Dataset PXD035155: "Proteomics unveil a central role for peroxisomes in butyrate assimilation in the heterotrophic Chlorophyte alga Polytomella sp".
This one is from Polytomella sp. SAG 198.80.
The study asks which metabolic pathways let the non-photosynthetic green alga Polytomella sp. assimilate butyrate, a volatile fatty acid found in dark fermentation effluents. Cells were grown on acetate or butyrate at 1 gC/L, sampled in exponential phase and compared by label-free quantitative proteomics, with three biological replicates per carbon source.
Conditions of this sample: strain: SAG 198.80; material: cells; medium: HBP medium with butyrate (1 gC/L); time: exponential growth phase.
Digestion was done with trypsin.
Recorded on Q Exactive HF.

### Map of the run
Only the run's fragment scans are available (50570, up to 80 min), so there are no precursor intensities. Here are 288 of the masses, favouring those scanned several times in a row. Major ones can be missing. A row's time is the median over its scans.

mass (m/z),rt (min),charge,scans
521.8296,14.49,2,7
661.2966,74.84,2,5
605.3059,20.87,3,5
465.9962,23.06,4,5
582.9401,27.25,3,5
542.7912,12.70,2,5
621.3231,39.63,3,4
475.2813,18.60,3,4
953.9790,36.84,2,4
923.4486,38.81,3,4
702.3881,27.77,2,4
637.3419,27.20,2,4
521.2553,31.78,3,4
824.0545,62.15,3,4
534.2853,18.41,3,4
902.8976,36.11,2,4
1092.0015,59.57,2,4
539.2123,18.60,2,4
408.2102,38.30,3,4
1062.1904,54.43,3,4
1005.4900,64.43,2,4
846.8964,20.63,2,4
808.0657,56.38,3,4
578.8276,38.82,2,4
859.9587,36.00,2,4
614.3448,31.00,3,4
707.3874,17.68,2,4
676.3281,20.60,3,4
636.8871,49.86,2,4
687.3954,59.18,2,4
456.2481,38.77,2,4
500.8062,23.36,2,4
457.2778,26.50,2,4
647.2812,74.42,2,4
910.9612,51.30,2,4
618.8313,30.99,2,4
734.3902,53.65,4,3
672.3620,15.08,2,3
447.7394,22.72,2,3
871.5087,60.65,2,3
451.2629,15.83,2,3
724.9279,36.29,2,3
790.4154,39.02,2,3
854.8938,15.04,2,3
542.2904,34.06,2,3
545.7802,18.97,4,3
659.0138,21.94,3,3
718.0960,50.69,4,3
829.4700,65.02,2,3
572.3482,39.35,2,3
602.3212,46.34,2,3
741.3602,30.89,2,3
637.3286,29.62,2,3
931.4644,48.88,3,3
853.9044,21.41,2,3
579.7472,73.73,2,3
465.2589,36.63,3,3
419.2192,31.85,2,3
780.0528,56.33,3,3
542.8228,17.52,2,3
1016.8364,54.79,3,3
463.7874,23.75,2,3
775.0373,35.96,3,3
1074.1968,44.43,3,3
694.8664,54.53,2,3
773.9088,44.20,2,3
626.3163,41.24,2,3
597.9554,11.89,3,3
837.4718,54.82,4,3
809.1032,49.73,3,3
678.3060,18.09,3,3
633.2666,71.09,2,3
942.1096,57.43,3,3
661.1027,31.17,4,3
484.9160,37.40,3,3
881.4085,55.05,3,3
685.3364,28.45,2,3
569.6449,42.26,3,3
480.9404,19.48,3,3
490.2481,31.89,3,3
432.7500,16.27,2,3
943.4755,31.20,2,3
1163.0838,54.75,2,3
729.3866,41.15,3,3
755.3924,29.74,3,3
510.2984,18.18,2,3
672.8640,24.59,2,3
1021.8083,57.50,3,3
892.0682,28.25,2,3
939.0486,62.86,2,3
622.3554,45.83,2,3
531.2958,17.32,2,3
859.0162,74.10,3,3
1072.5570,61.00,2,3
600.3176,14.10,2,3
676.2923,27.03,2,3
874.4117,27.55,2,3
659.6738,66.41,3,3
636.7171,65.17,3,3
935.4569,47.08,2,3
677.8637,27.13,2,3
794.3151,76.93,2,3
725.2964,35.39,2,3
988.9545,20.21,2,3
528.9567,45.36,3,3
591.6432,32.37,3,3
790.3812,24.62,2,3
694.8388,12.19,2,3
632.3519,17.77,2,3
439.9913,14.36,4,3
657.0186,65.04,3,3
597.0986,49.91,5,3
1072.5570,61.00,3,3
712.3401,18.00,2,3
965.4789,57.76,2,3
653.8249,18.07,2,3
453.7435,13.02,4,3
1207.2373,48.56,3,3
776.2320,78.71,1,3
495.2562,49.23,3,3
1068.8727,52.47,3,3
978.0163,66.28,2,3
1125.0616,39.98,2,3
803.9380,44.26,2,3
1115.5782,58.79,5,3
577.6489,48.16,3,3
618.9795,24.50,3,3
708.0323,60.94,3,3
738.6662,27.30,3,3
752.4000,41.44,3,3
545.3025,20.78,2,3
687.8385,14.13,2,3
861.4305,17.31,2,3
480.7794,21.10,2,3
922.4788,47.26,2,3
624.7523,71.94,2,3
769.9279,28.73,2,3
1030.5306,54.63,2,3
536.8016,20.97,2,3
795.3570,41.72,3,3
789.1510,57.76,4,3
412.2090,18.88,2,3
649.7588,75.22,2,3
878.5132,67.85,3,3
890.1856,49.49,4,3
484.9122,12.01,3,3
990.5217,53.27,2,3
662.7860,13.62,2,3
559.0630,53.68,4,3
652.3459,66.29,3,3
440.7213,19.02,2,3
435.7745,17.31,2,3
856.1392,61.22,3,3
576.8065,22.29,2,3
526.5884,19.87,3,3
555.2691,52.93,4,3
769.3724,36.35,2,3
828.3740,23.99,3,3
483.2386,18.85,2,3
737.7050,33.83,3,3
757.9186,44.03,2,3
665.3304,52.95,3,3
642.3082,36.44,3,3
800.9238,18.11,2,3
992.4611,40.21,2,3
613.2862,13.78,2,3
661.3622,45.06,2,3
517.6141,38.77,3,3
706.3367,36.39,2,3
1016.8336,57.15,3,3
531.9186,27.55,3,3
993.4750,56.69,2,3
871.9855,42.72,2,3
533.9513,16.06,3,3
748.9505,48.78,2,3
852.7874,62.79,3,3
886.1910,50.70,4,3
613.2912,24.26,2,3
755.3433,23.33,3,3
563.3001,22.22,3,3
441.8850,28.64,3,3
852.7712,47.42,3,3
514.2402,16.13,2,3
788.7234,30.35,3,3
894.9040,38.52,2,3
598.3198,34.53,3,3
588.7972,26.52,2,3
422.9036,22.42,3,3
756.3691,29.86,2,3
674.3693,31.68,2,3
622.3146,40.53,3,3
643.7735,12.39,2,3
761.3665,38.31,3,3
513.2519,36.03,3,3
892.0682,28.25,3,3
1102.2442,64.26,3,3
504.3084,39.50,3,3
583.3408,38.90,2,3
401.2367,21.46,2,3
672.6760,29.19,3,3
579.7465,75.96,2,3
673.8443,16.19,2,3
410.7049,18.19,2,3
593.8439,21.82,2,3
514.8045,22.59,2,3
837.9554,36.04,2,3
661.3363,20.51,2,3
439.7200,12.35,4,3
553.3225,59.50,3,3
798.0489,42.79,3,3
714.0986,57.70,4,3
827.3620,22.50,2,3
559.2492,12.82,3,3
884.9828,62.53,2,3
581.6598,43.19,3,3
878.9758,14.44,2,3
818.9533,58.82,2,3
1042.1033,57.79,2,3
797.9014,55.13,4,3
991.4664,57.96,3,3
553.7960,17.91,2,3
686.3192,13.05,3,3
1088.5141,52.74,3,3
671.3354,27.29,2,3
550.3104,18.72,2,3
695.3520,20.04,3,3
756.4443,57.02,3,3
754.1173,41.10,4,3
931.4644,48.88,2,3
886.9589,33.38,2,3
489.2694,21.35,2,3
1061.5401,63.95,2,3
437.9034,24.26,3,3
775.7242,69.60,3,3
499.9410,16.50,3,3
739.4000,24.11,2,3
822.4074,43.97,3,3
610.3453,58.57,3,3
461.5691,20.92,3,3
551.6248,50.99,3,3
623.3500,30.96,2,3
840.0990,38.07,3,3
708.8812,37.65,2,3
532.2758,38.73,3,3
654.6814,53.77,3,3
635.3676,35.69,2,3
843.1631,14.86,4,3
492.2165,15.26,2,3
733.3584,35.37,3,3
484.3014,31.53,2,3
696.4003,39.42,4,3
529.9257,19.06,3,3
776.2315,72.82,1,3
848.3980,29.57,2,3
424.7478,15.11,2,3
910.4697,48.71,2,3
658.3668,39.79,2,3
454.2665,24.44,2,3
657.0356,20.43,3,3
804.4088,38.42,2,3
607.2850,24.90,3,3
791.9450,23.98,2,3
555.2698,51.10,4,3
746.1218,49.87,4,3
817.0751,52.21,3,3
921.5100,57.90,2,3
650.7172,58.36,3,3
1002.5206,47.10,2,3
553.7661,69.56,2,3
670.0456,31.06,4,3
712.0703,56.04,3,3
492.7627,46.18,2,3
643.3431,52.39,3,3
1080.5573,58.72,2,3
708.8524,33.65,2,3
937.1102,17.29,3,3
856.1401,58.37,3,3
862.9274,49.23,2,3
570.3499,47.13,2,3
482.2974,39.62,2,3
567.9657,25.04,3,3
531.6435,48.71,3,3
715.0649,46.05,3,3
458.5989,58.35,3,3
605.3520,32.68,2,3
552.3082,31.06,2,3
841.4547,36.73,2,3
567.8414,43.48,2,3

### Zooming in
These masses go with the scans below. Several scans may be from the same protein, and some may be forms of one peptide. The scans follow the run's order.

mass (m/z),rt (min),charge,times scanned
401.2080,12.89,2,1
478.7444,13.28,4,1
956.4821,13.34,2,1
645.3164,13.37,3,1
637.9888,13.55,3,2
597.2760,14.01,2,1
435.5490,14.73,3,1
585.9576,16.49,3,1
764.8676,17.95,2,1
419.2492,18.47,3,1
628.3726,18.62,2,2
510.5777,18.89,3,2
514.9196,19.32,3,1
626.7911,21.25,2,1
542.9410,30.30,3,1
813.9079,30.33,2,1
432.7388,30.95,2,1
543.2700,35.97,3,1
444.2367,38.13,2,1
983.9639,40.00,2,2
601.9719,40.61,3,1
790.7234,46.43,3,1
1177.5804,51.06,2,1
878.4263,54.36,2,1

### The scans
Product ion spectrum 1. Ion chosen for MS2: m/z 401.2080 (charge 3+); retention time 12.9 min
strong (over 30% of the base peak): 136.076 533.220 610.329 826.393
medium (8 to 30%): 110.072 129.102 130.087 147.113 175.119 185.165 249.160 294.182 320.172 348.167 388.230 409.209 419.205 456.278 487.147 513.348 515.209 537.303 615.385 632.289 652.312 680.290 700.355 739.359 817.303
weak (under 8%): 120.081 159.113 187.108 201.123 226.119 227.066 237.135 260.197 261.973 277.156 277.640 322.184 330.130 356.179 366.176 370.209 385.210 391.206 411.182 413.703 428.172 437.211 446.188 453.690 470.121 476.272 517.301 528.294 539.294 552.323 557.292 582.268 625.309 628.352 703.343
Matches:
1) YLVSSDKDFK [99%]
Source protein: tRNA (guanine-N(7)-)-methyltransferase non-catalytic subunit (PPAR00522_LOCUS13096, A0A7S0V9T9, Polytomella parva)
What each peak is: imm F (120.081) | y1-H2O (129.102) | y1-NH3 (130.087) | imm Y (136.076) | y1 (147.113) | a2 (249.160) | b2 (277.156) | y2 (294.182) | y3 (409.209) | y7^2+ (413.703) | int SDKD (446.188) | y4 (537.303) | y6 (739.359) | y7 (826.393)

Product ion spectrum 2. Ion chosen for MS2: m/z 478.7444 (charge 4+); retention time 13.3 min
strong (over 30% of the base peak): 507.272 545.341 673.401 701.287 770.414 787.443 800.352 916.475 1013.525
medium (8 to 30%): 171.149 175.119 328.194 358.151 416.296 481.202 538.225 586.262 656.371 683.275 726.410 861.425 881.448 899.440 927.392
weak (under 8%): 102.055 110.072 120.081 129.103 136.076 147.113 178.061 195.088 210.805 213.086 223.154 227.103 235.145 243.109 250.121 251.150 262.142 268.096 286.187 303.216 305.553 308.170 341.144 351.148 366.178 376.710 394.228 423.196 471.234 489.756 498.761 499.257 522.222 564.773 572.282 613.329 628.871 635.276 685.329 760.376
Matches:
1) VVYGHLDDPENQELKR [99%]
Source protein: Aconitase/3-isopropylmalate dehydratase large subunit alpha/beta/alpha domain-containing protein (PPAR00522_LOCUS18566, A0A7S0YM73, Polytomella parva)
What each peak is: imm E (102.055) | imm H (110.072) | imm Y (136.076) | a2 (171.149) | y1 (175.119) | int GH (195.088) | int DP (213.086) | int HL-CO (223.154) | int PE (227.103) | int NQ (243.109) | int HL (251.150) | y2-NH3 (286.187) | y2 (303.216) | int GHL (308.170) | y5-H2O^2+ (328.194) | int PEN (341.144) | int YGH (358.151) | int HLD (366.178) | y6^2+ (394.228) | y3 (416.296) | int GHLD (423.196) | int YGHL (471.234) | int HLDD (481.202) | y8-NH3^2+ (498.761) | y8-NH3^2+ M+1 (499.257) | y8^2+ (507.272) | y4 (545.341) | y5-NH3 (656.371) | y5 (673.401) | y6-NH3 (770.414) | y6 (787.443) | b8 (899.440) | y7 (916.475) | y8 (1013.525)

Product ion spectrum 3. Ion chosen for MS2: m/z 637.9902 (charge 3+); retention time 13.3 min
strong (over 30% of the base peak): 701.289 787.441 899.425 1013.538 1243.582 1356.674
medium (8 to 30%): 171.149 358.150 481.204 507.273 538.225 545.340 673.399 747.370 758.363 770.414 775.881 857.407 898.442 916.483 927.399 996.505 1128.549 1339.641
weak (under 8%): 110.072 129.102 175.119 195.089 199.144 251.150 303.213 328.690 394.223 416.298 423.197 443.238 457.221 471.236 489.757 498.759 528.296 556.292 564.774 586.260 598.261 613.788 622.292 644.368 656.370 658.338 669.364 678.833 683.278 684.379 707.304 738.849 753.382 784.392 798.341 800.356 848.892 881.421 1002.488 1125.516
The same neutral mass as scan 2, in a different charge state and at about the same time. Shared peaks include that scan's y3, y4, y5, y6, y6^2+, y7, y8 and y8^2+.
Matches:
1) VVYGHLDDPENQELKR [99%]
Source protein: Aconitase/3-isopropylmalate dehydratase large subunit alpha/beta/alpha domain-containing protein (PPAR00522_LOCUS18566, A0A7S0YM73, Polytomella parva)
What each peak is: imm H (110.072) | a2 (171.149) | y1 (175.119) | int GH (195.089) | b2 (199.144) | int HL (251.150) | y2 (303.213) | y5-NH3^2+ (328.690) | int YGH (358.150) | y6^2+ (394.223) | y3 (416.298) | int GHLD (423.197) | int VYGH (457.221) | int YGHL (471.236) | int HLDD (481.204) | y8-NH3^2+ (498.759) | y8^2+ (507.273) | a5 (528.296) | y4 (545.340) | b5 (556.292) | y10-NH3^2+ (613.788) | y10^2+ (622.292) | y5-NH3 (656.370) | b6 (669.364) | y5 (673.399) | y11^2+ (678.833) | y12-NH3^2+ (738.849) | y12^2+ (747.370) | y6-NH3 (770.414) | y13^2+ (775.881) | b7 (784.392) | y6 (787.441) | y14-NH3^2+ (848.892) | y14^2+ (857.407) | b8-H2O (881.421) | y15-NH3^2+ (898.442) | b8 (899.425) | y7 (916.483) | y8-NH3 (996.505) | y8 (1013.538) | b10 (1125.516) | y10 (1243.582) | y11-NH3 (1339.641) | y11 (1356.674)

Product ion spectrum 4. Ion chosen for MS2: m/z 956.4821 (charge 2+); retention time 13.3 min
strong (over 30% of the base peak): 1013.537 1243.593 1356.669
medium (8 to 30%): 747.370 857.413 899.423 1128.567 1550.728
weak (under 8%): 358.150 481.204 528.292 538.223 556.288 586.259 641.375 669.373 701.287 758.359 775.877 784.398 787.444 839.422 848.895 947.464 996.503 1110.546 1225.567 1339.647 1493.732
Same neutral mass as scan 3, in a different charge state and at about the same time. Shared peaks include that scan's b8, y6, y8, y10, y11, y12^2+, y13^2+ and y14^2+.
Matches:
1) VVYGHLDDPENQELKR [99%]
Source protein: Aconitase/3-isopropylmalate dehydratase large subunit alpha/beta/alpha domain-containing protein (PPAR00522_LOCUS18566, A0A7S0YM73, Polytomella parva)
What each peak is: int YGH (358.150) | int HLDD (481.204) | a5 (528.292) | b5 (556.288) | a6 (641.375) | b6 (669.373) | y12^2+ (747.370) | y13^2+ (775.877) | b7 (784.398) | y6 (787.444) | y14-NH3^2+ (848.895) | y14^2+ (857.413) | b8 (899.423) | precursor-H2O^2+ (947.464) | y8-NH3 (996.503) | y8 (1013.537) | y9-H2O (1110.546) | y9 (1128.567) | y10-H2O (1225.567) | y10 (1243.593) | y11-NH3 (1339.647) | y11 (1356.669) | y12 (1493.732)

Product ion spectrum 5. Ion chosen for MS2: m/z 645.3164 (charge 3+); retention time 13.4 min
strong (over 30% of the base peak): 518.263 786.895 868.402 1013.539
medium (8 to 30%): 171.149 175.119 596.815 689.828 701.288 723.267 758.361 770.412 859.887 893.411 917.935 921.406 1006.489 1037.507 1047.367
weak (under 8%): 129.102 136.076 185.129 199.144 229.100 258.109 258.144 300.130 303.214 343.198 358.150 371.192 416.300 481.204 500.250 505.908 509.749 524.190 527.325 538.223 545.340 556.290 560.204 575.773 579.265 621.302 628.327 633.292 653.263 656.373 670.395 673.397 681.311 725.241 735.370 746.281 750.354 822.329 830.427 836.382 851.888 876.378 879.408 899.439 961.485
Compared with scan 4, this peptide measures about 21.98 Da heavier. Shared peaks include scan 4's b5 and y8. Shifted by that mass, divided by the ion's charge: scan 4's b8 to 921.406, y12^2+ to 758.361, y14^2+ to 868.402.
Matches:
1) VVYGHLDDPENQELKR, carrying a sodium ion in place of a proton (+21.982 Da) at an undetermined site [90%]
Source protein: Aconitase/3-isopropylmalate dehydratase large subunit alpha/beta/alpha domain-containing protein (PPAR00522_LOCUS18566, A0A7S0YM73, Polytomella parva)
What each peak is: imm Y (136.076) | a2 (171.149) | y1 (175.119) | b2 (199.144) | int QE (258.109) | y2 (303.214) | int YGH (358.150) | int QEL (371.192) | y3 (416.300) | y4-H2O (527.325) | y4 (545.340) | b5 (556.290) | y9^2+ (575.773) | y10^2+ (633.292) | y5-NH3 (656.373) | y5 (673.397) | y11-NH3^2+ (681.311) | y11^2+ (689.828) | y12^2+ (758.361) | y6-NH3 (770.412) | y14-NH3^2+ (859.887) | y14^2+ (868.402) | a8 (893.411) | y15^2+ (917.935) | b8 (921.406) | y8 (1013.539)

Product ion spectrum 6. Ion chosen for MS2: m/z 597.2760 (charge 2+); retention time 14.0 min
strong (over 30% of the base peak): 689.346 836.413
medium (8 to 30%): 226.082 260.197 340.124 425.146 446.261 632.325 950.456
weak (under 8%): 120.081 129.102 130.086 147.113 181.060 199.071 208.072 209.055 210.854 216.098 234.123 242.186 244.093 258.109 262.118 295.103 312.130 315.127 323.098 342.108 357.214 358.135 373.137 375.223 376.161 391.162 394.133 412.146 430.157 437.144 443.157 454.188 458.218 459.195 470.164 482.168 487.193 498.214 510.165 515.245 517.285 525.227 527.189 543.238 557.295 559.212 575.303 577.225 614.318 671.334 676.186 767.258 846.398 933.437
Matches:
1) ENNFGGEADLK [99%]
Source protein: Aconitase/3-isopropylmalate dehydratase large subunit alpha/beta/alpha domain-containing protein (PPAR00522_LOCUS18566, A0A7S0YM73, Polytomella parva)
What each peak is: imm F (120.081) | y1-H2O (129.102) | y1-NH3 (130.086) | y1 (147.113) | a2 (216.098) | b2-H2O (226.082) | int NF-CO (234.123) | y2-H2O (242.186) | b2 (244.093) | int GEA (258.109) | y2 (260.197) | int NF (262.118) | int GGEA (315.127) | b3-H2O (340.124) | y3-H2O (357.214) | b3 (358.135) | int GEAD (373.137) | y3 (375.223) | int NNF (376.161) | int FGGE (391.162) | y4 (446.261) | b4-H2O (487.193) | y5-H2O (557.295) | y5 (575.303) | y6-H2O (614.318) | y6 (632.325) | y7-H2O (671.334) | y7 (689.346) | y8 (836.413) | y9-NH3 (933.437) | y9 (950.456)

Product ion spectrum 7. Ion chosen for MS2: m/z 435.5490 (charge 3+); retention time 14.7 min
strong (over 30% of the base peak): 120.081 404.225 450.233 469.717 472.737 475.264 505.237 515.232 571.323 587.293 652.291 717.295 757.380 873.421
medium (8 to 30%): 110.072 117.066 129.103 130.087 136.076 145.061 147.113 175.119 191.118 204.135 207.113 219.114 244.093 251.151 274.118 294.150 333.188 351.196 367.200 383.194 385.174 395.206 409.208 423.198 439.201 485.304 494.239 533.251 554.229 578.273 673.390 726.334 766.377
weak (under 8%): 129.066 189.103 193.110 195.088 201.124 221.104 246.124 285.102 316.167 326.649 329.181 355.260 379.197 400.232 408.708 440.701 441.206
Matches:
1) KM[Oxidation]YDYLAATGR [99%]
Source protein: Aconitase/3-isopropylmalate dehydratase large subunit alpha/beta/alpha domain-containing protein (PPAR00522_LOCUS18566, A0A7S0YM73, Polytomella parva)
What each peak is: imm Y (136.076) | y1 (175.119) | y3-NH3 (316.167) | y3 (333.188) | y7-H2O^2+ (367.200) | y4 (404.225) | b3 (439.201) | y5 (475.264) | b4 (554.229) | y6-NH3 (571.323) | b5 (717.295) | b6-CH4SO (766.377)

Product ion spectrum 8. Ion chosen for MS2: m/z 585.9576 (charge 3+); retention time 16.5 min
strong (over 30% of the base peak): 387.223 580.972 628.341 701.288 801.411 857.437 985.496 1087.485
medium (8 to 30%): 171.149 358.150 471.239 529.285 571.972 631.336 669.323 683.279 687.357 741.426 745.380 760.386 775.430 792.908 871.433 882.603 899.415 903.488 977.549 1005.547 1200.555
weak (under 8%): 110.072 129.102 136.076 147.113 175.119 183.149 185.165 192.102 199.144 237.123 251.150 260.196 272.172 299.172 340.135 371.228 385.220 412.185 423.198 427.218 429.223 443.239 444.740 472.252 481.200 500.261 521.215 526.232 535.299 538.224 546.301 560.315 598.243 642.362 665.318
Against scan 2, the neutral mass is about 156.10 Da lighter. Moved by the same mass: that scan's y2 to 147.113 (y1 here), y3 to 260.196 (y2 here), y6 to 631.336 (y5 here), y7 to 760.386 (y6 here), y8 to 857.437 (y7 here).
Matches:
1) VVYGHLDDPENQELK [99%]
Source protein: Aconitase/3-isopropylmalate dehydratase large subunit alpha/beta/alpha domain-containing protein (PPAR00522_LOCUS18566, A0A7S0YM73, Polytomella parva)
What each peak is: imm H (110.072) | y1-H2O (129.102) | imm Y (136.076) | y1 (147.113) | a2 (171.149) | b2 (199.144) | y2 (260.196) | int YGH (358.150) | y3-H2O (371.228) | int GHLD (423.198) | y7^2+ (429.223) | int HLDD (481.200) | int PENQE (598.243) | y5 (631.336) | y11^2+ (669.323) | y6 (760.386) | y7 (857.437) | a8 (871.433) | b8 (899.415) | y9 (1087.485) | y10 (1200.555)

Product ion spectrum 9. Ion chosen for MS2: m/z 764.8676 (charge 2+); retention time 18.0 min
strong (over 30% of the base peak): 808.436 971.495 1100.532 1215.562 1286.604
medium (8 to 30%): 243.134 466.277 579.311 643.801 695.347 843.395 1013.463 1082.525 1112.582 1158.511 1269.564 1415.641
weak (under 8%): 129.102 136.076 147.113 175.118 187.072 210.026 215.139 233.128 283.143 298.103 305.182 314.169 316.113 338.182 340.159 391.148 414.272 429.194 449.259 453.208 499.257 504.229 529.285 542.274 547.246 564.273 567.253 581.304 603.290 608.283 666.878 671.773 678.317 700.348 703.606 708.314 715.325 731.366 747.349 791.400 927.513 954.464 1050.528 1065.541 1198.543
Matches:
1) LEADEYLNDRYK [99%]
Source protein: a variant or close relative of Aconitase/3-isopropylmalate dehydratase large subunit alpha/beta/alpha domain-containing protein (PPAR00522_LOCUS18566, A0A7S0YM73, Polytomella parva)
What each peak is: y1-H2O (129.102) | imm Y (136.076) | y1 (147.113) | int AD (187.072) | a2 (215.139) | b2 (243.134) | int EAD-H2O (298.103) | b3 (314.169) | int EAD (316.113) | b4 (429.194) | y3 (466.277) | y4-NH3 (564.273) | y4 (581.304) | y9^2+ (608.283) | y10^2+ (643.801) | y5-NH3 (678.317) | y5 (695.347) | y6-NH3 (791.400) | y6 (808.436) | y7-NH3 (954.464) | y7 (971.495) | y8-H2O (1082.525) | y8 (1100.532) | y9-NH3 (1198.543) | y9 (1215.562) | y10-NH3 (1269.564) | y10 (1286.604) | y11 (1415.641)

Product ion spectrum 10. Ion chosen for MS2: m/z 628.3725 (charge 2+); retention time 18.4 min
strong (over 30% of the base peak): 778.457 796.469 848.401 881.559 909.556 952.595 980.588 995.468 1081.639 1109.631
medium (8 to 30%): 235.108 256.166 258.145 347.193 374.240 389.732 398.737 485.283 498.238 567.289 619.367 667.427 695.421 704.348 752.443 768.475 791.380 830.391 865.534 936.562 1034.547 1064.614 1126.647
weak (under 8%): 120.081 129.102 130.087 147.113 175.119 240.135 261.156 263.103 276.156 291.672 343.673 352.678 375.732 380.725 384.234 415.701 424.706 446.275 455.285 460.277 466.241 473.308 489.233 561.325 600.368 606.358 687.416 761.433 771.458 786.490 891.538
Matches:
1) RLNTPLTLAEK [99%]
Source protein: Aconitase/3-isopropylmalate dehydratase large subunit alpha/beta/alpha domain-containing protein (PPAR00522_LOCUS18566, A0A7S0YM73, Polytomella parva)
What each peak is: y1-H2O (129.102) | y1-NH3 (130.087) | y1 (147.113) | y2-H2O (258.145) | y2 (276.156) | b5^2+ (291.672) | y3 (347.193) | b3 (384.234) | b7-H2O^2+ (389.732) | b7^2+ (398.737) | b8-H2O^2+ (446.275) | y4 (460.277) | b4 (485.283) | y5 (561.325) | precursor-H2O^2+ (619.367) | a6 (667.427) | b6 (695.421) | a7 (768.475) | y7 (771.458) | b7-H2O (778.457) | b7 (796.469) | a8 (881.559) | b8-H2O (891.538) | b8 (909.556) | a9 (952.595) | b9 (980.588) | a10 (1081.639) | b10 (1109.631)
Looks chimeric with: DFFGSHTYQR (2+), giving y1 (175.119) | b2 (263.103) | y3 (466.241) | y4 (567.289) | y5 (704.348) | y6 (791.380) | y7 (848.401) | y8 (995.468)

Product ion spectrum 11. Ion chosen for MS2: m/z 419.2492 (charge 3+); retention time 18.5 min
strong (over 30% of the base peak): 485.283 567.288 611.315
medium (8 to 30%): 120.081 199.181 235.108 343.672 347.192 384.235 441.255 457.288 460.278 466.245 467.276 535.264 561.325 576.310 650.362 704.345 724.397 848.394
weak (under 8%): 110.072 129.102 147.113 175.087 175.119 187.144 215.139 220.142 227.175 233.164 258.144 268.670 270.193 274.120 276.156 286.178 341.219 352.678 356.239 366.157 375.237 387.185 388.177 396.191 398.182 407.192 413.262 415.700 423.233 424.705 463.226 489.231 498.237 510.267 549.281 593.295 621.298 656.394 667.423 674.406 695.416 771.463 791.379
The same neutral mass as scan 10, in a different charge state and at about the same time. The peaks in common include scan 10's b4, b6, y1, y2, y3, y4, y5 and y7.
Matches:
1) RLNTPLTLAEK [99%]
Source protein: Aconitase/3-isopropylmalate dehydratase large subunit alpha/beta/alpha domain-containing protein (PPAR00522_LOCUS18566, A0A7S0YM73, Polytomella parva)
What each peak is: y1-H2O (129.102) | y1 (147.113) | y2-H2O (258.144) | b2 (270.193) | y2 (276.156) | int TLA (286.178) | y3 (347.192) | a3 (356.239) | b3 (384.235) | a4 (457.288) | y4 (460.278) | b4-H2O (467.276) | b4 (485.283) | y5 (561.325) | y6-H2O (656.394) | a6 (667.423) | y6 (674.406) | b6 (695.416) | y7 (771.463)
Looks chimeric with: DFFGSHTYQR (3+), giving y1 (175.119) | y3 (466.245) | y4 (567.288) | y5 (704.345) | y6 (791.379)

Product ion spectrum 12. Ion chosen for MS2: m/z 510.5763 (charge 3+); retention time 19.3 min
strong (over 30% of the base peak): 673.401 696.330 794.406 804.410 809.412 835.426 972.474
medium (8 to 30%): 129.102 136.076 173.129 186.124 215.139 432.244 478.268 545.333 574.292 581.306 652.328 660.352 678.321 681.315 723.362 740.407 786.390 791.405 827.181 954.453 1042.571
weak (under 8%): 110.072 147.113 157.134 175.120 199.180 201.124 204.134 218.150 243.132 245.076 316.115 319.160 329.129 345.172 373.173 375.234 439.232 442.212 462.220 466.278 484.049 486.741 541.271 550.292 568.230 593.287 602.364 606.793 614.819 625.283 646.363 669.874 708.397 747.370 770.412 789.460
Relative to scan 9, the neutral mass is about 0.99 Da heavier. Shared peaks include scan 9's b2, y1, y3 and y4. Shifted by that mass: scan 9's y5 to 696.330, y6 to 809.412, y7 to 972.474.
Matches:
1) LEADEYLN[Deamidated]DRYK [99%]
Source protein: a variant or close relative of Aconitase/3-isopropylmalate dehydratase large subunit alpha/beta/alpha domain-containing protein (PPAR00522_LOCUS18566, A0A7S0YM73, Polytomella parva)
What each peak is: y1-H2O (129.102) | imm Y (136.076) | y1 (147.113) | a2 (215.139) | b2 (243.132) | int EAD (316.115) | y3 (466.278) | y7^2+ (486.741) | y4 (581.306) | y5-H2O (678.321) | y5 (696.330) | y6-H2O (791.405) | y6 (809.412) | y7-H2O (954.453) | y7 (972.474)

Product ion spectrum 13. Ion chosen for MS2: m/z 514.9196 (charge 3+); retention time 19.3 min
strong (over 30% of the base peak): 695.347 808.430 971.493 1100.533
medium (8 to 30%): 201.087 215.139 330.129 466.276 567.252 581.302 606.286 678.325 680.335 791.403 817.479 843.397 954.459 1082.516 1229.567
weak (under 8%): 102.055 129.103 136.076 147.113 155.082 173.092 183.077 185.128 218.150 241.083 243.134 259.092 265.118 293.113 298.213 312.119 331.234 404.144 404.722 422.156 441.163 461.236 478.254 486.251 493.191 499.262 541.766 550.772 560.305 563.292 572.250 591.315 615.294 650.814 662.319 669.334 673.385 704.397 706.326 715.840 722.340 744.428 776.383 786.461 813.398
Matches:
1) LEAEEYLNDRYK [99%]
Source protein: Aconitase/3-isopropylmalate dehydratase large subunit alpha/beta/alpha domain-containing protein (PPAR00522_LOCUS18566, A0A7S0YM73, Polytomella parva)
What each peak is: imm E (102.055) | y1-H2O (129.103) | imm Y (136.076) | y1 (147.113) | int EA-CO (173.092) | int EA-H2O (183.077) | int EA (201.087) | a2 (215.139) | int EE-H2O (241.083) | b2 (243.134) | int EE (259.092) | int EY-CO (265.118) | int EY (293.113) | int EAE-H2O (312.119) | int EAE (330.129) | int EEY-H2O (404.144) | y6^2+ (404.722) | int EEY (422.156) | y3 (466.276) | y7^2+ (486.251) | int AEEY (493.191) | int LNDR (499.262) | y8-H2O^2+ (541.766) | y8^2+ (550.772) | y4-H2O (563.292) | y4 (581.302) | y9-H2O^2+ (606.286) | y9^2+ (615.294) | y10^2+ (650.814) | y5-NH3 (678.325) | y5 (695.347) | y11-H2O^2+ (706.326) | y6-NH3 (791.403) | y6 (808.430) | y7-NH3 (954.459) | y7 (971.493) | y8 (1100.533)

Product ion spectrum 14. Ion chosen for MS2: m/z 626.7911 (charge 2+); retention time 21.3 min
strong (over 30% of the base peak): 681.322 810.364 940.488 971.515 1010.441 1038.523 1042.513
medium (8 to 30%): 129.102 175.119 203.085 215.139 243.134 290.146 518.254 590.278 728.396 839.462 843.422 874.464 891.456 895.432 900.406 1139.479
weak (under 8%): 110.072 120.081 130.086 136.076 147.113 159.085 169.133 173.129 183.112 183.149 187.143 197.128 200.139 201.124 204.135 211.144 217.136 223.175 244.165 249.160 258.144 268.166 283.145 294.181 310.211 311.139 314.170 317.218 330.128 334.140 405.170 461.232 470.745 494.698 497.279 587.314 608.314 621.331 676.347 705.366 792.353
Compared with scan 13, the neutral mass is about 290.17 Da lighter. The peaks in common include that scan's b2. Moved by the same mass: that scan's y5 to 405.170 (y3 here), y6 to 518.254 (y4 here), y7 to 681.322 (y5 here), y8 to 810.364 (y6 here).
Matches:
1) LEAEEYLN[Deamidated]DR [98%]
Source protein: Aconitase/3-isopropylmalate dehydratase large subunit alpha/beta/alpha domain-containing protein (PPAR00522_LOCUS18566, A0A7S0YM73, Polytomella parva)
What each peak is: imm Y (136.076) | y1 (175.119) | a2 (215.139) | b2 (243.134) | y2 (290.146) | b3 (314.170) | int EAE (330.128) | y3 (405.170) | y4 (518.254) | y5 (681.322) | y6-H2O (792.353) | y6 (810.364) | y8 (1010.441) | y9 (1139.479)

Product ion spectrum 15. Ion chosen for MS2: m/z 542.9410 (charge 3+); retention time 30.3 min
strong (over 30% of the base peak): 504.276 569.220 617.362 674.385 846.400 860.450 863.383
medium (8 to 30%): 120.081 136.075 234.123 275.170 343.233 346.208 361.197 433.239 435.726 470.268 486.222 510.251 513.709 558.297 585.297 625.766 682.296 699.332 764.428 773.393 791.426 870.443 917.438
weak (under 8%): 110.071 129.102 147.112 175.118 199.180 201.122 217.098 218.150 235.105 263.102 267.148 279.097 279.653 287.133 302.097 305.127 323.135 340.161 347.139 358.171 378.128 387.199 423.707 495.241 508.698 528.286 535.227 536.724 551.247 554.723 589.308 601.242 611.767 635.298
Matches:
1) NNKEVYDFLASAGAK [99%]
Source protein: Aconitase/3-isopropylmalate dehydratase large subunit alpha/beta/alpha domain-containing protein (PPAR00522_LOCUS18566, A0A7S0YM73, Polytomella parva)
What each peak is: imm F (120.081) | y1-H2O (129.102) | imm Y (136.075) | y1 (147.112) | y2-NH3 (201.122) | y2 (218.150) | b4-NH3^2+ (235.105) | int DF (263.102) | y3 (275.170) | int YD (279.097) | int ASAG (287.133) | b3-NH3 (340.161) | y4 (346.208) | y5 (433.239) | y6 (504.276) | b5 (585.297) | y7 (617.362) | y8 (764.428) | b7 (863.383)

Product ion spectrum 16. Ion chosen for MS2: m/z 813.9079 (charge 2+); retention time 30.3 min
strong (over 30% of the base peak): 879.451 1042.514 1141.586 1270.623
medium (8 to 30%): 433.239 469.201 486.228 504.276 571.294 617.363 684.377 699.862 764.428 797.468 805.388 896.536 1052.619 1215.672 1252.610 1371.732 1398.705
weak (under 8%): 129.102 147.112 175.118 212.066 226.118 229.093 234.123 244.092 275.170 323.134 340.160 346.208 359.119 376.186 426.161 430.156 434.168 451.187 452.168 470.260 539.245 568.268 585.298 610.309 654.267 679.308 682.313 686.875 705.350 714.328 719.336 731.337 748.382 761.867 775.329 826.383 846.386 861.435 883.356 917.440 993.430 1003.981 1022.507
The same neutral mass as scan 15, at another charge and at about the same time. Recurring here: scan 15's b5, y1, y3, y4, y5, y6, y7 and y8.
Matches:
1) NNKEVYDFLASAGAK [99%]
Source protein: Aconitase/3-isopropylmalate dehydratase large subunit alpha/beta/alpha domain-containing protein (PPAR00522_LOCUS18566, A0A7S0YM73, Polytomella parva)
What each peak is: y1-H2O (129.102) | y1 (147.112) | b2-NH3 (212.066) | b2 (229.093) | y3 (275.170) | b3-NH3 (340.160) | y4 (346.208) | int DFL (376.186) | y5 (433.239) | b4-NH3 (469.201) | b4 (486.228) | y6 (504.276) | int YDFL (539.245) | b5-NH3 (568.268) | y11^2+ (571.294) | b5 (585.298) | y7 (617.363) | y13^2+ (699.862) | b13^2+ (705.350) | b6-NH3 (731.337) | y14-NH3^2+ (748.382) | y8 (764.428) | precursor-NH3^2+ (805.388) | y9-H2O (861.435) | y9 (879.451) | b8-NH3 (993.430) | y10 (1042.514) | y11 (1141.586) | y12-H2O (1252.610) | y12 (1270.623) | y13 (1398.705)

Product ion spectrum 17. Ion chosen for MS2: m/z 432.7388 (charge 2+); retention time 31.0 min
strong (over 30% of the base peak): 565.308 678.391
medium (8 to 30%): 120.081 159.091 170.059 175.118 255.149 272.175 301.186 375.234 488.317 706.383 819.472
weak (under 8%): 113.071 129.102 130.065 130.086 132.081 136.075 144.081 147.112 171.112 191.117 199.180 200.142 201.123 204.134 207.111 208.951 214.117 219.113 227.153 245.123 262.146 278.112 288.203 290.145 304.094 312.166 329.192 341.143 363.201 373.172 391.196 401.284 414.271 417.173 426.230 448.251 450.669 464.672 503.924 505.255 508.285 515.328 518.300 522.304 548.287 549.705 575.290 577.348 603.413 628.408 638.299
Matches:
1) WLGGYLR [85%]
2) none of these [15%]
Source protein: Methyltransferase type 11 domain-containing protein (PPAR00522_LOCUS6135, A0A7S0UWG5, Polytomella parva)
What each peak is: imm Y (136.075) | imm W (159.091) | int LG (171.112) | y1 (175.118) | a2 (272.175) | int GGY (278.112) | y2 (288.203) | a3 (329.192) | int LGGY (391.196) | y4 (508.285) | y5 (565.308) | y6 (678.391)

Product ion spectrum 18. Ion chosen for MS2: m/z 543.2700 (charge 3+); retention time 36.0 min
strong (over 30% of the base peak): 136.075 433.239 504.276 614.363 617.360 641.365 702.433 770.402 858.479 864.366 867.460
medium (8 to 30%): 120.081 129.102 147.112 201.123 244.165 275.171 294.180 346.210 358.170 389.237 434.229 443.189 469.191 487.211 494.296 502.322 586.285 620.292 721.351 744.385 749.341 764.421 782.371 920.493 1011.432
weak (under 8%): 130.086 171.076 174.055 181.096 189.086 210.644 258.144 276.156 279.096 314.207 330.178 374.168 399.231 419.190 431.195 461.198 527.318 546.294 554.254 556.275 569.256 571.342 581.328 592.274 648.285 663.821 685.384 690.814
Compared with scan 16, the neutral mass is about 0.99 Da heavier. Shared peaks include scan 16's y1, y3, y4, y5, y6, y7 and y8. Shifted by that mass: scan 16's b4 to 487.211, b5 to 586.285.
Matches:
1) NN[Deamidated]KEVYDFLASAGAK [50%]
2) N[Deamidated]NKEVYDFLASAGAK [45%]
The site of the modification is ambiguous.
Source protein: Aconitase/3-isopropylmalate dehydratase large subunit alpha/beta/alpha domain-containing protein (PPAR00522_LOCUS18566, A0A7S0YM73, Polytomella parva)
What each peak is, assuming the first: imm F (120.081) | y1-H2O (129.102) | y1-NH3 (130.086) | imm Y (136.075) | y1 (147.112) | b3-NH3^2+ (171.076) | y2-NH3 (201.123) | y3-NH3 (258.144) | y3 (275.171) | int YD (279.096) | a3 (330.178) | y4 (346.210) | b3 (358.170) | y5 (433.239) | b4 (487.211) | y6 (504.276) | b9-NH3^2+ (554.254) | b5-NH3 (569.256) | b5 (586.285) | y7 (617.360) | a6 (721.351) | b6 (749.341) | y8 (764.421) | b7 (864.366) | b8 (1011.432)

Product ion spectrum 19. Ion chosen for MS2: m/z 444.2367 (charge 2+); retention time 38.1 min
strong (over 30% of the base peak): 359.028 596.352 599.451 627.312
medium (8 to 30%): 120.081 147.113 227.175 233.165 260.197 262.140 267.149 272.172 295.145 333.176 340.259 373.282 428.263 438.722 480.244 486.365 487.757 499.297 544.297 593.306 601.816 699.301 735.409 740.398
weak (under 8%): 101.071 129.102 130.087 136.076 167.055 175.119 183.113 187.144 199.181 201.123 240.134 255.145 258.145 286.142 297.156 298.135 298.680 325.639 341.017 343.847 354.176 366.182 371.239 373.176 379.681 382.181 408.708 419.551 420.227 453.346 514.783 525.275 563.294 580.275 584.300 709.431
Matches:
1) FIFFADK [99%]
Source protein: tRNA (guanine-N(7)-)-methyltransferase non-catalytic subunit (PPAR00522_LOCUS13096, A0A7S0V9T9, Polytomella parva)
What each peak is: imm F (120.081) | y1-H2O (129.102) | y1-NH3 (130.087) | y1 (147.113) | a2 (233.165) | y2 (262.140) | y3 (333.176) | int FFA (366.182) | y4 (480.244) | y5 (627.312) | y6 (740.398)

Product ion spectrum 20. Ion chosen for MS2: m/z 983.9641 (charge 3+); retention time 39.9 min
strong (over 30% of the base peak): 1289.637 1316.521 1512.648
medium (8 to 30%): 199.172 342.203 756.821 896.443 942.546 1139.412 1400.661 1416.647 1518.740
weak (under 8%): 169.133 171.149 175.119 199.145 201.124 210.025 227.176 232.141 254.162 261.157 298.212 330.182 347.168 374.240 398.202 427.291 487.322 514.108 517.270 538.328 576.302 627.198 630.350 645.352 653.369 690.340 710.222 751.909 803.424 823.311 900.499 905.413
Matches: no peptide assigned

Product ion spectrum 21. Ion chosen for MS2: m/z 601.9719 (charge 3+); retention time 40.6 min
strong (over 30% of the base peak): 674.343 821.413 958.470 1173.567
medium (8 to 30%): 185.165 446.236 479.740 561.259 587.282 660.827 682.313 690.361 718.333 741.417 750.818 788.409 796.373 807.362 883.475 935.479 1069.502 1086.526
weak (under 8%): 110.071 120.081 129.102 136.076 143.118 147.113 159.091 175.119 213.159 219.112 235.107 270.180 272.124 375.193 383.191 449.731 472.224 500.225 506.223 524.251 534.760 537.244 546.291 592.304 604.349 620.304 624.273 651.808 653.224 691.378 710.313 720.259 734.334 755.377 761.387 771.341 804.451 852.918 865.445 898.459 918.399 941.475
Matches:
1) VLGVDFSQHFIDAAER [99%]
Source protein: Methyltransferase type 11 domain-containing protein (PPAR00522_LOCUS6135, A0A7S0UWG5, Polytomella parva)
What each peak is: imm H (110.071) | imm F (120.081) | y1 (175.119) | a2 (185.165) | b2 (213.159) | int FS (235.107) | b3 (270.180) | int GVD (272.124) | y3 (375.193) | y4 (446.236) | y8^2+ (479.740) | int FSQH (500.225) | y9-H2O^2+ (534.760) | y5 (561.259) | y10^2+ (587.282) | y11-H2O^2+ (651.808) | y11^2+ (660.827) | y6 (674.343) | y12^2+ (718.333) | y14^2+ (796.373) | y7 (821.413) | y15^2+ (852.918) | y8 (958.470) | y9-NH3 (1069.502) | y9 (1086.526) | y10 (1173.567)

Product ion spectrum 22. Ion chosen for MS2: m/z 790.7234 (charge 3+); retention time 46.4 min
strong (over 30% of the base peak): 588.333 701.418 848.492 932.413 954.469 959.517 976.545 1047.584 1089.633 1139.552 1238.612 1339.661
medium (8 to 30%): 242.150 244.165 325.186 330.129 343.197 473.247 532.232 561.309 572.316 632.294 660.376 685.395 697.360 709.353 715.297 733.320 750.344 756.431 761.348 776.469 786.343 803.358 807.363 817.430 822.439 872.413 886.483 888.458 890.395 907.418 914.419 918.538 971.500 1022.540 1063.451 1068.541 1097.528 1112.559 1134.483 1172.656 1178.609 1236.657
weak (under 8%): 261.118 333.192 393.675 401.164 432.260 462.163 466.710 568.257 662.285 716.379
Matches:
1) VAM[Oxidation]QDATAQMAM[Oxidation]LQFISSGLPK [90%]
Source protein: Aconitase/3-isopropylmalate dehydratase large subunit alpha/beta/alpha domain-containing protein (PPAR00522_LOCUS18566, A0A7S0YM73, Polytomella parva)
What each peak is: y5-H2O^2+ (242.150) | y2 (244.165) | int AM[Oxidation]QD (462.163) | y6 (588.333) | y7 (701.418) | b7-H2O (715.297) | b7 (733.320) | b8-H2O (786.343) | y8 (848.492) | b9 (932.413) | y18-NH3^2+ (954.469) | y9-NH3 (959.517) | y9 (976.545) | b10 (1063.451) | y10 (1089.633) | b11 (1134.483) | y11 (1236.657)

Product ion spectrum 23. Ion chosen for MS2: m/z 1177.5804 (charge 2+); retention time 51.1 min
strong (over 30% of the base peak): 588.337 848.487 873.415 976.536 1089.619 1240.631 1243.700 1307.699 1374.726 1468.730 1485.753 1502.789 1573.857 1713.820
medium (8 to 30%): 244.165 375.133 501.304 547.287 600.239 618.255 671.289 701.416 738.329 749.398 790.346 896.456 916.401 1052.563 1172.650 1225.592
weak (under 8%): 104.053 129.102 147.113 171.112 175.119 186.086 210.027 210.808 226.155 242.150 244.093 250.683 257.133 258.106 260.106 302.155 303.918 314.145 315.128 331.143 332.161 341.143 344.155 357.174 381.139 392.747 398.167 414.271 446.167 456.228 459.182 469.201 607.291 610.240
Against scan 22, the neutral mass is about 16.00 Da lighter. The peaks in common include scan 22's y2, y6, y7, y8, y9 and y10.
Matches:
1) VAMQDATAQMAM[Oxidation]LQFISSGLPK [95%]
2) VAMQDATAQM[Oxidation]AMLQFISSGLPK [5%]
The site of the modification is ambiguous.
Source protein: Aconitase/3-isopropylmalate dehydratase large subunit alpha/beta/alpha domain-containing protein (PPAR00522_LOCUS18566, A0A7S0YM73, Polytomella parva)
What each peak is, assuming the first: imm M (104.053) | y1-H2O (129.102) | y1 (147.113) | b2 (171.112) | y2-H2O (226.155) | y2 (244.165) | b3 (302.155) | int QDA (315.128) | int AMQ (331.143) | int AM[Oxidation]L (332.161) | int MQD (375.133) | y4 (414.271) | int AMQD (446.167) | y5 (501.304) | y6 (588.337) | y7 (701.416) | y8 (848.487) | y17-H2O^2+ (896.456) | y9 (976.536) | y10 (1089.619) | y12-CH4SO (1243.700) | y12 (1307.699)

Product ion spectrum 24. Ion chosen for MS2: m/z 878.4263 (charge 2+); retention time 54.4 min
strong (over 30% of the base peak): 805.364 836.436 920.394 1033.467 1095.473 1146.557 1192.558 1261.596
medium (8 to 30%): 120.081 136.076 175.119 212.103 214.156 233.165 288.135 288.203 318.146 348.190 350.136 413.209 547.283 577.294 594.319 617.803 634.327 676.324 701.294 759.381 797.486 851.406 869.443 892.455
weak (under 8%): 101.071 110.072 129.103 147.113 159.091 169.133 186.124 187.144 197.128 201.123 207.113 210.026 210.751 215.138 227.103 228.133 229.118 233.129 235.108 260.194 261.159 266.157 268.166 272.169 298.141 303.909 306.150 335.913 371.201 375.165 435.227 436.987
Matches:
1) LFSFDLLDEEGSDIR [99%]
Source protein: Replication protein A subunit (PPAR00522_LOCUS19775, A0A7S0YR29, Polytomella parva)
What each peak is: imm F (120.081) | y1 (175.119) | int DL-CO (201.123) | int FS-CO (207.113) | int DL (229.118) | a2 (233.165) | int FS (235.108) | b2 (261.159) | y2 (288.203) | b3 (348.190) | int SFD (350.136) | y5 (547.283) | y6 (676.324) | y7 (805.364) | y8 (920.394) | y9 (1033.467) | y10 (1146.557) | y11 (1261.596)

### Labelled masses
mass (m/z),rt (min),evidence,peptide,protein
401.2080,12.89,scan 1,YLVSSDKDFK,tRNA (guanine-N(7)-)-methyltransferase non-catalytic subunit (A0A7S0V9T9)
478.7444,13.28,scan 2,VVYGHLDDPENQELKR,Aconitase/3-isopropylmalate dehydratase large subunit alpha/beta/alpha domain-containing protein (A0A7S0YM73)
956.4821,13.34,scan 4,VVYGHLDDPENQELKR,Aconitase/3-isopropylmalate dehydratase large subunit alpha/beta/alpha domain-containing protein (A0A7S0YM73)
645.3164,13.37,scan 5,"VVYGHLDDPENQELKR plus a sodium ion in place of a proton (+21.982 Da), site not determined",Aconitase/3-isopropylmalate dehydratase large subunit alpha/beta/alpha domain-containing protein (A0A7S0YM73)
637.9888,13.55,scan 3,VVYGHLDDPENQELKR,Aconitase/3-isopropylmalate dehydratase large subunit alpha/beta/alpha domain-containing protein (A0A7S0YM73)
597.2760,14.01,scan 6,ENNFGGEADLK,Aconitase/3-isopropylmalate dehydratase large subunit alpha/beta/alpha domain-containing protein (A0A7S0YM73)
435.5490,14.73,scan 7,KM[Oxidation]YDYLAATGR,Aconitase/3-isopropylmalate dehydratase large subunit alpha/beta/alpha domain-containing protein (A0A7S0YM73)
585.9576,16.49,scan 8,VVYGHLDDPENQELK,Aconitase/3-isopropylmalate dehydratase large subunit alpha/beta/alpha domain-containing protein (A0A7S0YM73)
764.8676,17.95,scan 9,LEADEYLNDRYK,a variant or close relative of Aconitase/3-isopropylmalate dehydratase large subunit alpha/beta/alpha domain-containing protein (A0A7S0YM73)
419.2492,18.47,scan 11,RLNTPLTLAEK,Aconitase/3-isopropylmalate dehydratase large subunit alpha/beta/alpha domain-containing protein (A0A7S0YM73)
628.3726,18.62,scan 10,RLNTPLTLAEK,Aconitase/3-isopropylmalate dehydratase large subunit alpha/beta/alpha domain-containing protein (A0A7S0YM73)
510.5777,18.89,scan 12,LEADEYLN[Deamidated]DRYK,a variant or close relative of Aconitase/3-isopropylmalate dehydratase large subunit alpha/beta/alpha domain-containing protein (A0A7S0YM73)
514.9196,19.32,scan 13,LEAEEYLNDRYK,Aconitase/3-isopropylmalate dehydratase large subunit alpha/beta/alpha domain-containing protein (A0A7S0YM73)
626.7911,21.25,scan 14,LEAEEYLN[Deamidated]DR,Aconitase/3-isopropylmalate dehydratase large subunit alpha/beta/alpha domain-containing protein (A0A7S0YM73)
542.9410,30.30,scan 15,NNKEVYDFLASAGAK,Aconitase/3-isopropylmalate dehydratase large subunit alpha/beta/alpha domain-containing protein (A0A7S0YM73)
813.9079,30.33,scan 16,NNKEVYDFLASAGAK,Aconitase/3-isopropylmalate dehydratase large subunit alpha/beta/alpha domain-containing protein (A0A7S0YM73)
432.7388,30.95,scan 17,WLGGYLR,Methyltransferase type 11 domain-containing protein (A0A7S0UWG5)
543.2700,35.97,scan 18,NN[Deamidated]KEVYDFLASAGAK (site uncertain),Aconitase/3-isopropylmalate dehydratase large subunit alpha/beta/alpha domain-containing protein (A0A7S0YM73)
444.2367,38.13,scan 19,FIFFADK,tRNA (guanine-N(7)-)-methyltransferase non-catalytic subunit (A0A7S0V9T9)
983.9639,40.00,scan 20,no label,-
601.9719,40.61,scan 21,VLGVDFSQHFIDAAER,Methyltransferase type 11 domain-containing protein (A0A7S0UWG5)
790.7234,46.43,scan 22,VAM[Oxidation]QDATAQMAM[Oxidation]LQFISSGLPK,Aconitase/3-isopropylmalate dehydratase large subunit alpha/beta/alpha domain-containing protein (A0A7S0YM73)
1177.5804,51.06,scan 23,VAMQDATAQMAM[Oxidation]LQFISSGLPK (site uncertain),Aconitase/3-isopropylmalate dehydratase large subunit alpha/beta/alpha domain-containing protein (A0A7S0YM73)
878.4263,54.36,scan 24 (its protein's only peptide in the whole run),LFSFDLLDEEGSDIR,Replication protein A subunit (A0A7S0YR29) (rests on one peptide)

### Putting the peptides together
- Scans 1 and 19: 2 peptides of tRNA (guanine-N(7)-)-methyltransferase non-catalytic subunit (PPAR00522_LOCUS13096, A0A7S0V9T9, Polytomella parva). These scans cover residues 147-153 and 219-228 of its 535 residues.
- Scans 2, 3, 4, 5, 6, 7, 8, 9, 10, 11, 12, 13, 14, 15, 16, 18, 22 and 23: 10 peptides of Aconitase/3-isopropylmalate dehydratase large subunit alpha/beta/alpha domain-containing protein (PPAR00522_LOCUS18566, A0A7S0YM73, Polytomella parva) or of its close relatives.
- Scans 17 and 21: 2 peptides of Methyltransferase type 11 domain-containing protein (PPAR00522_LOCUS6135, A0A7S0UWG5, Polytomella parva). These scans cover residues 137-152 and 253-259 of its 337 residues.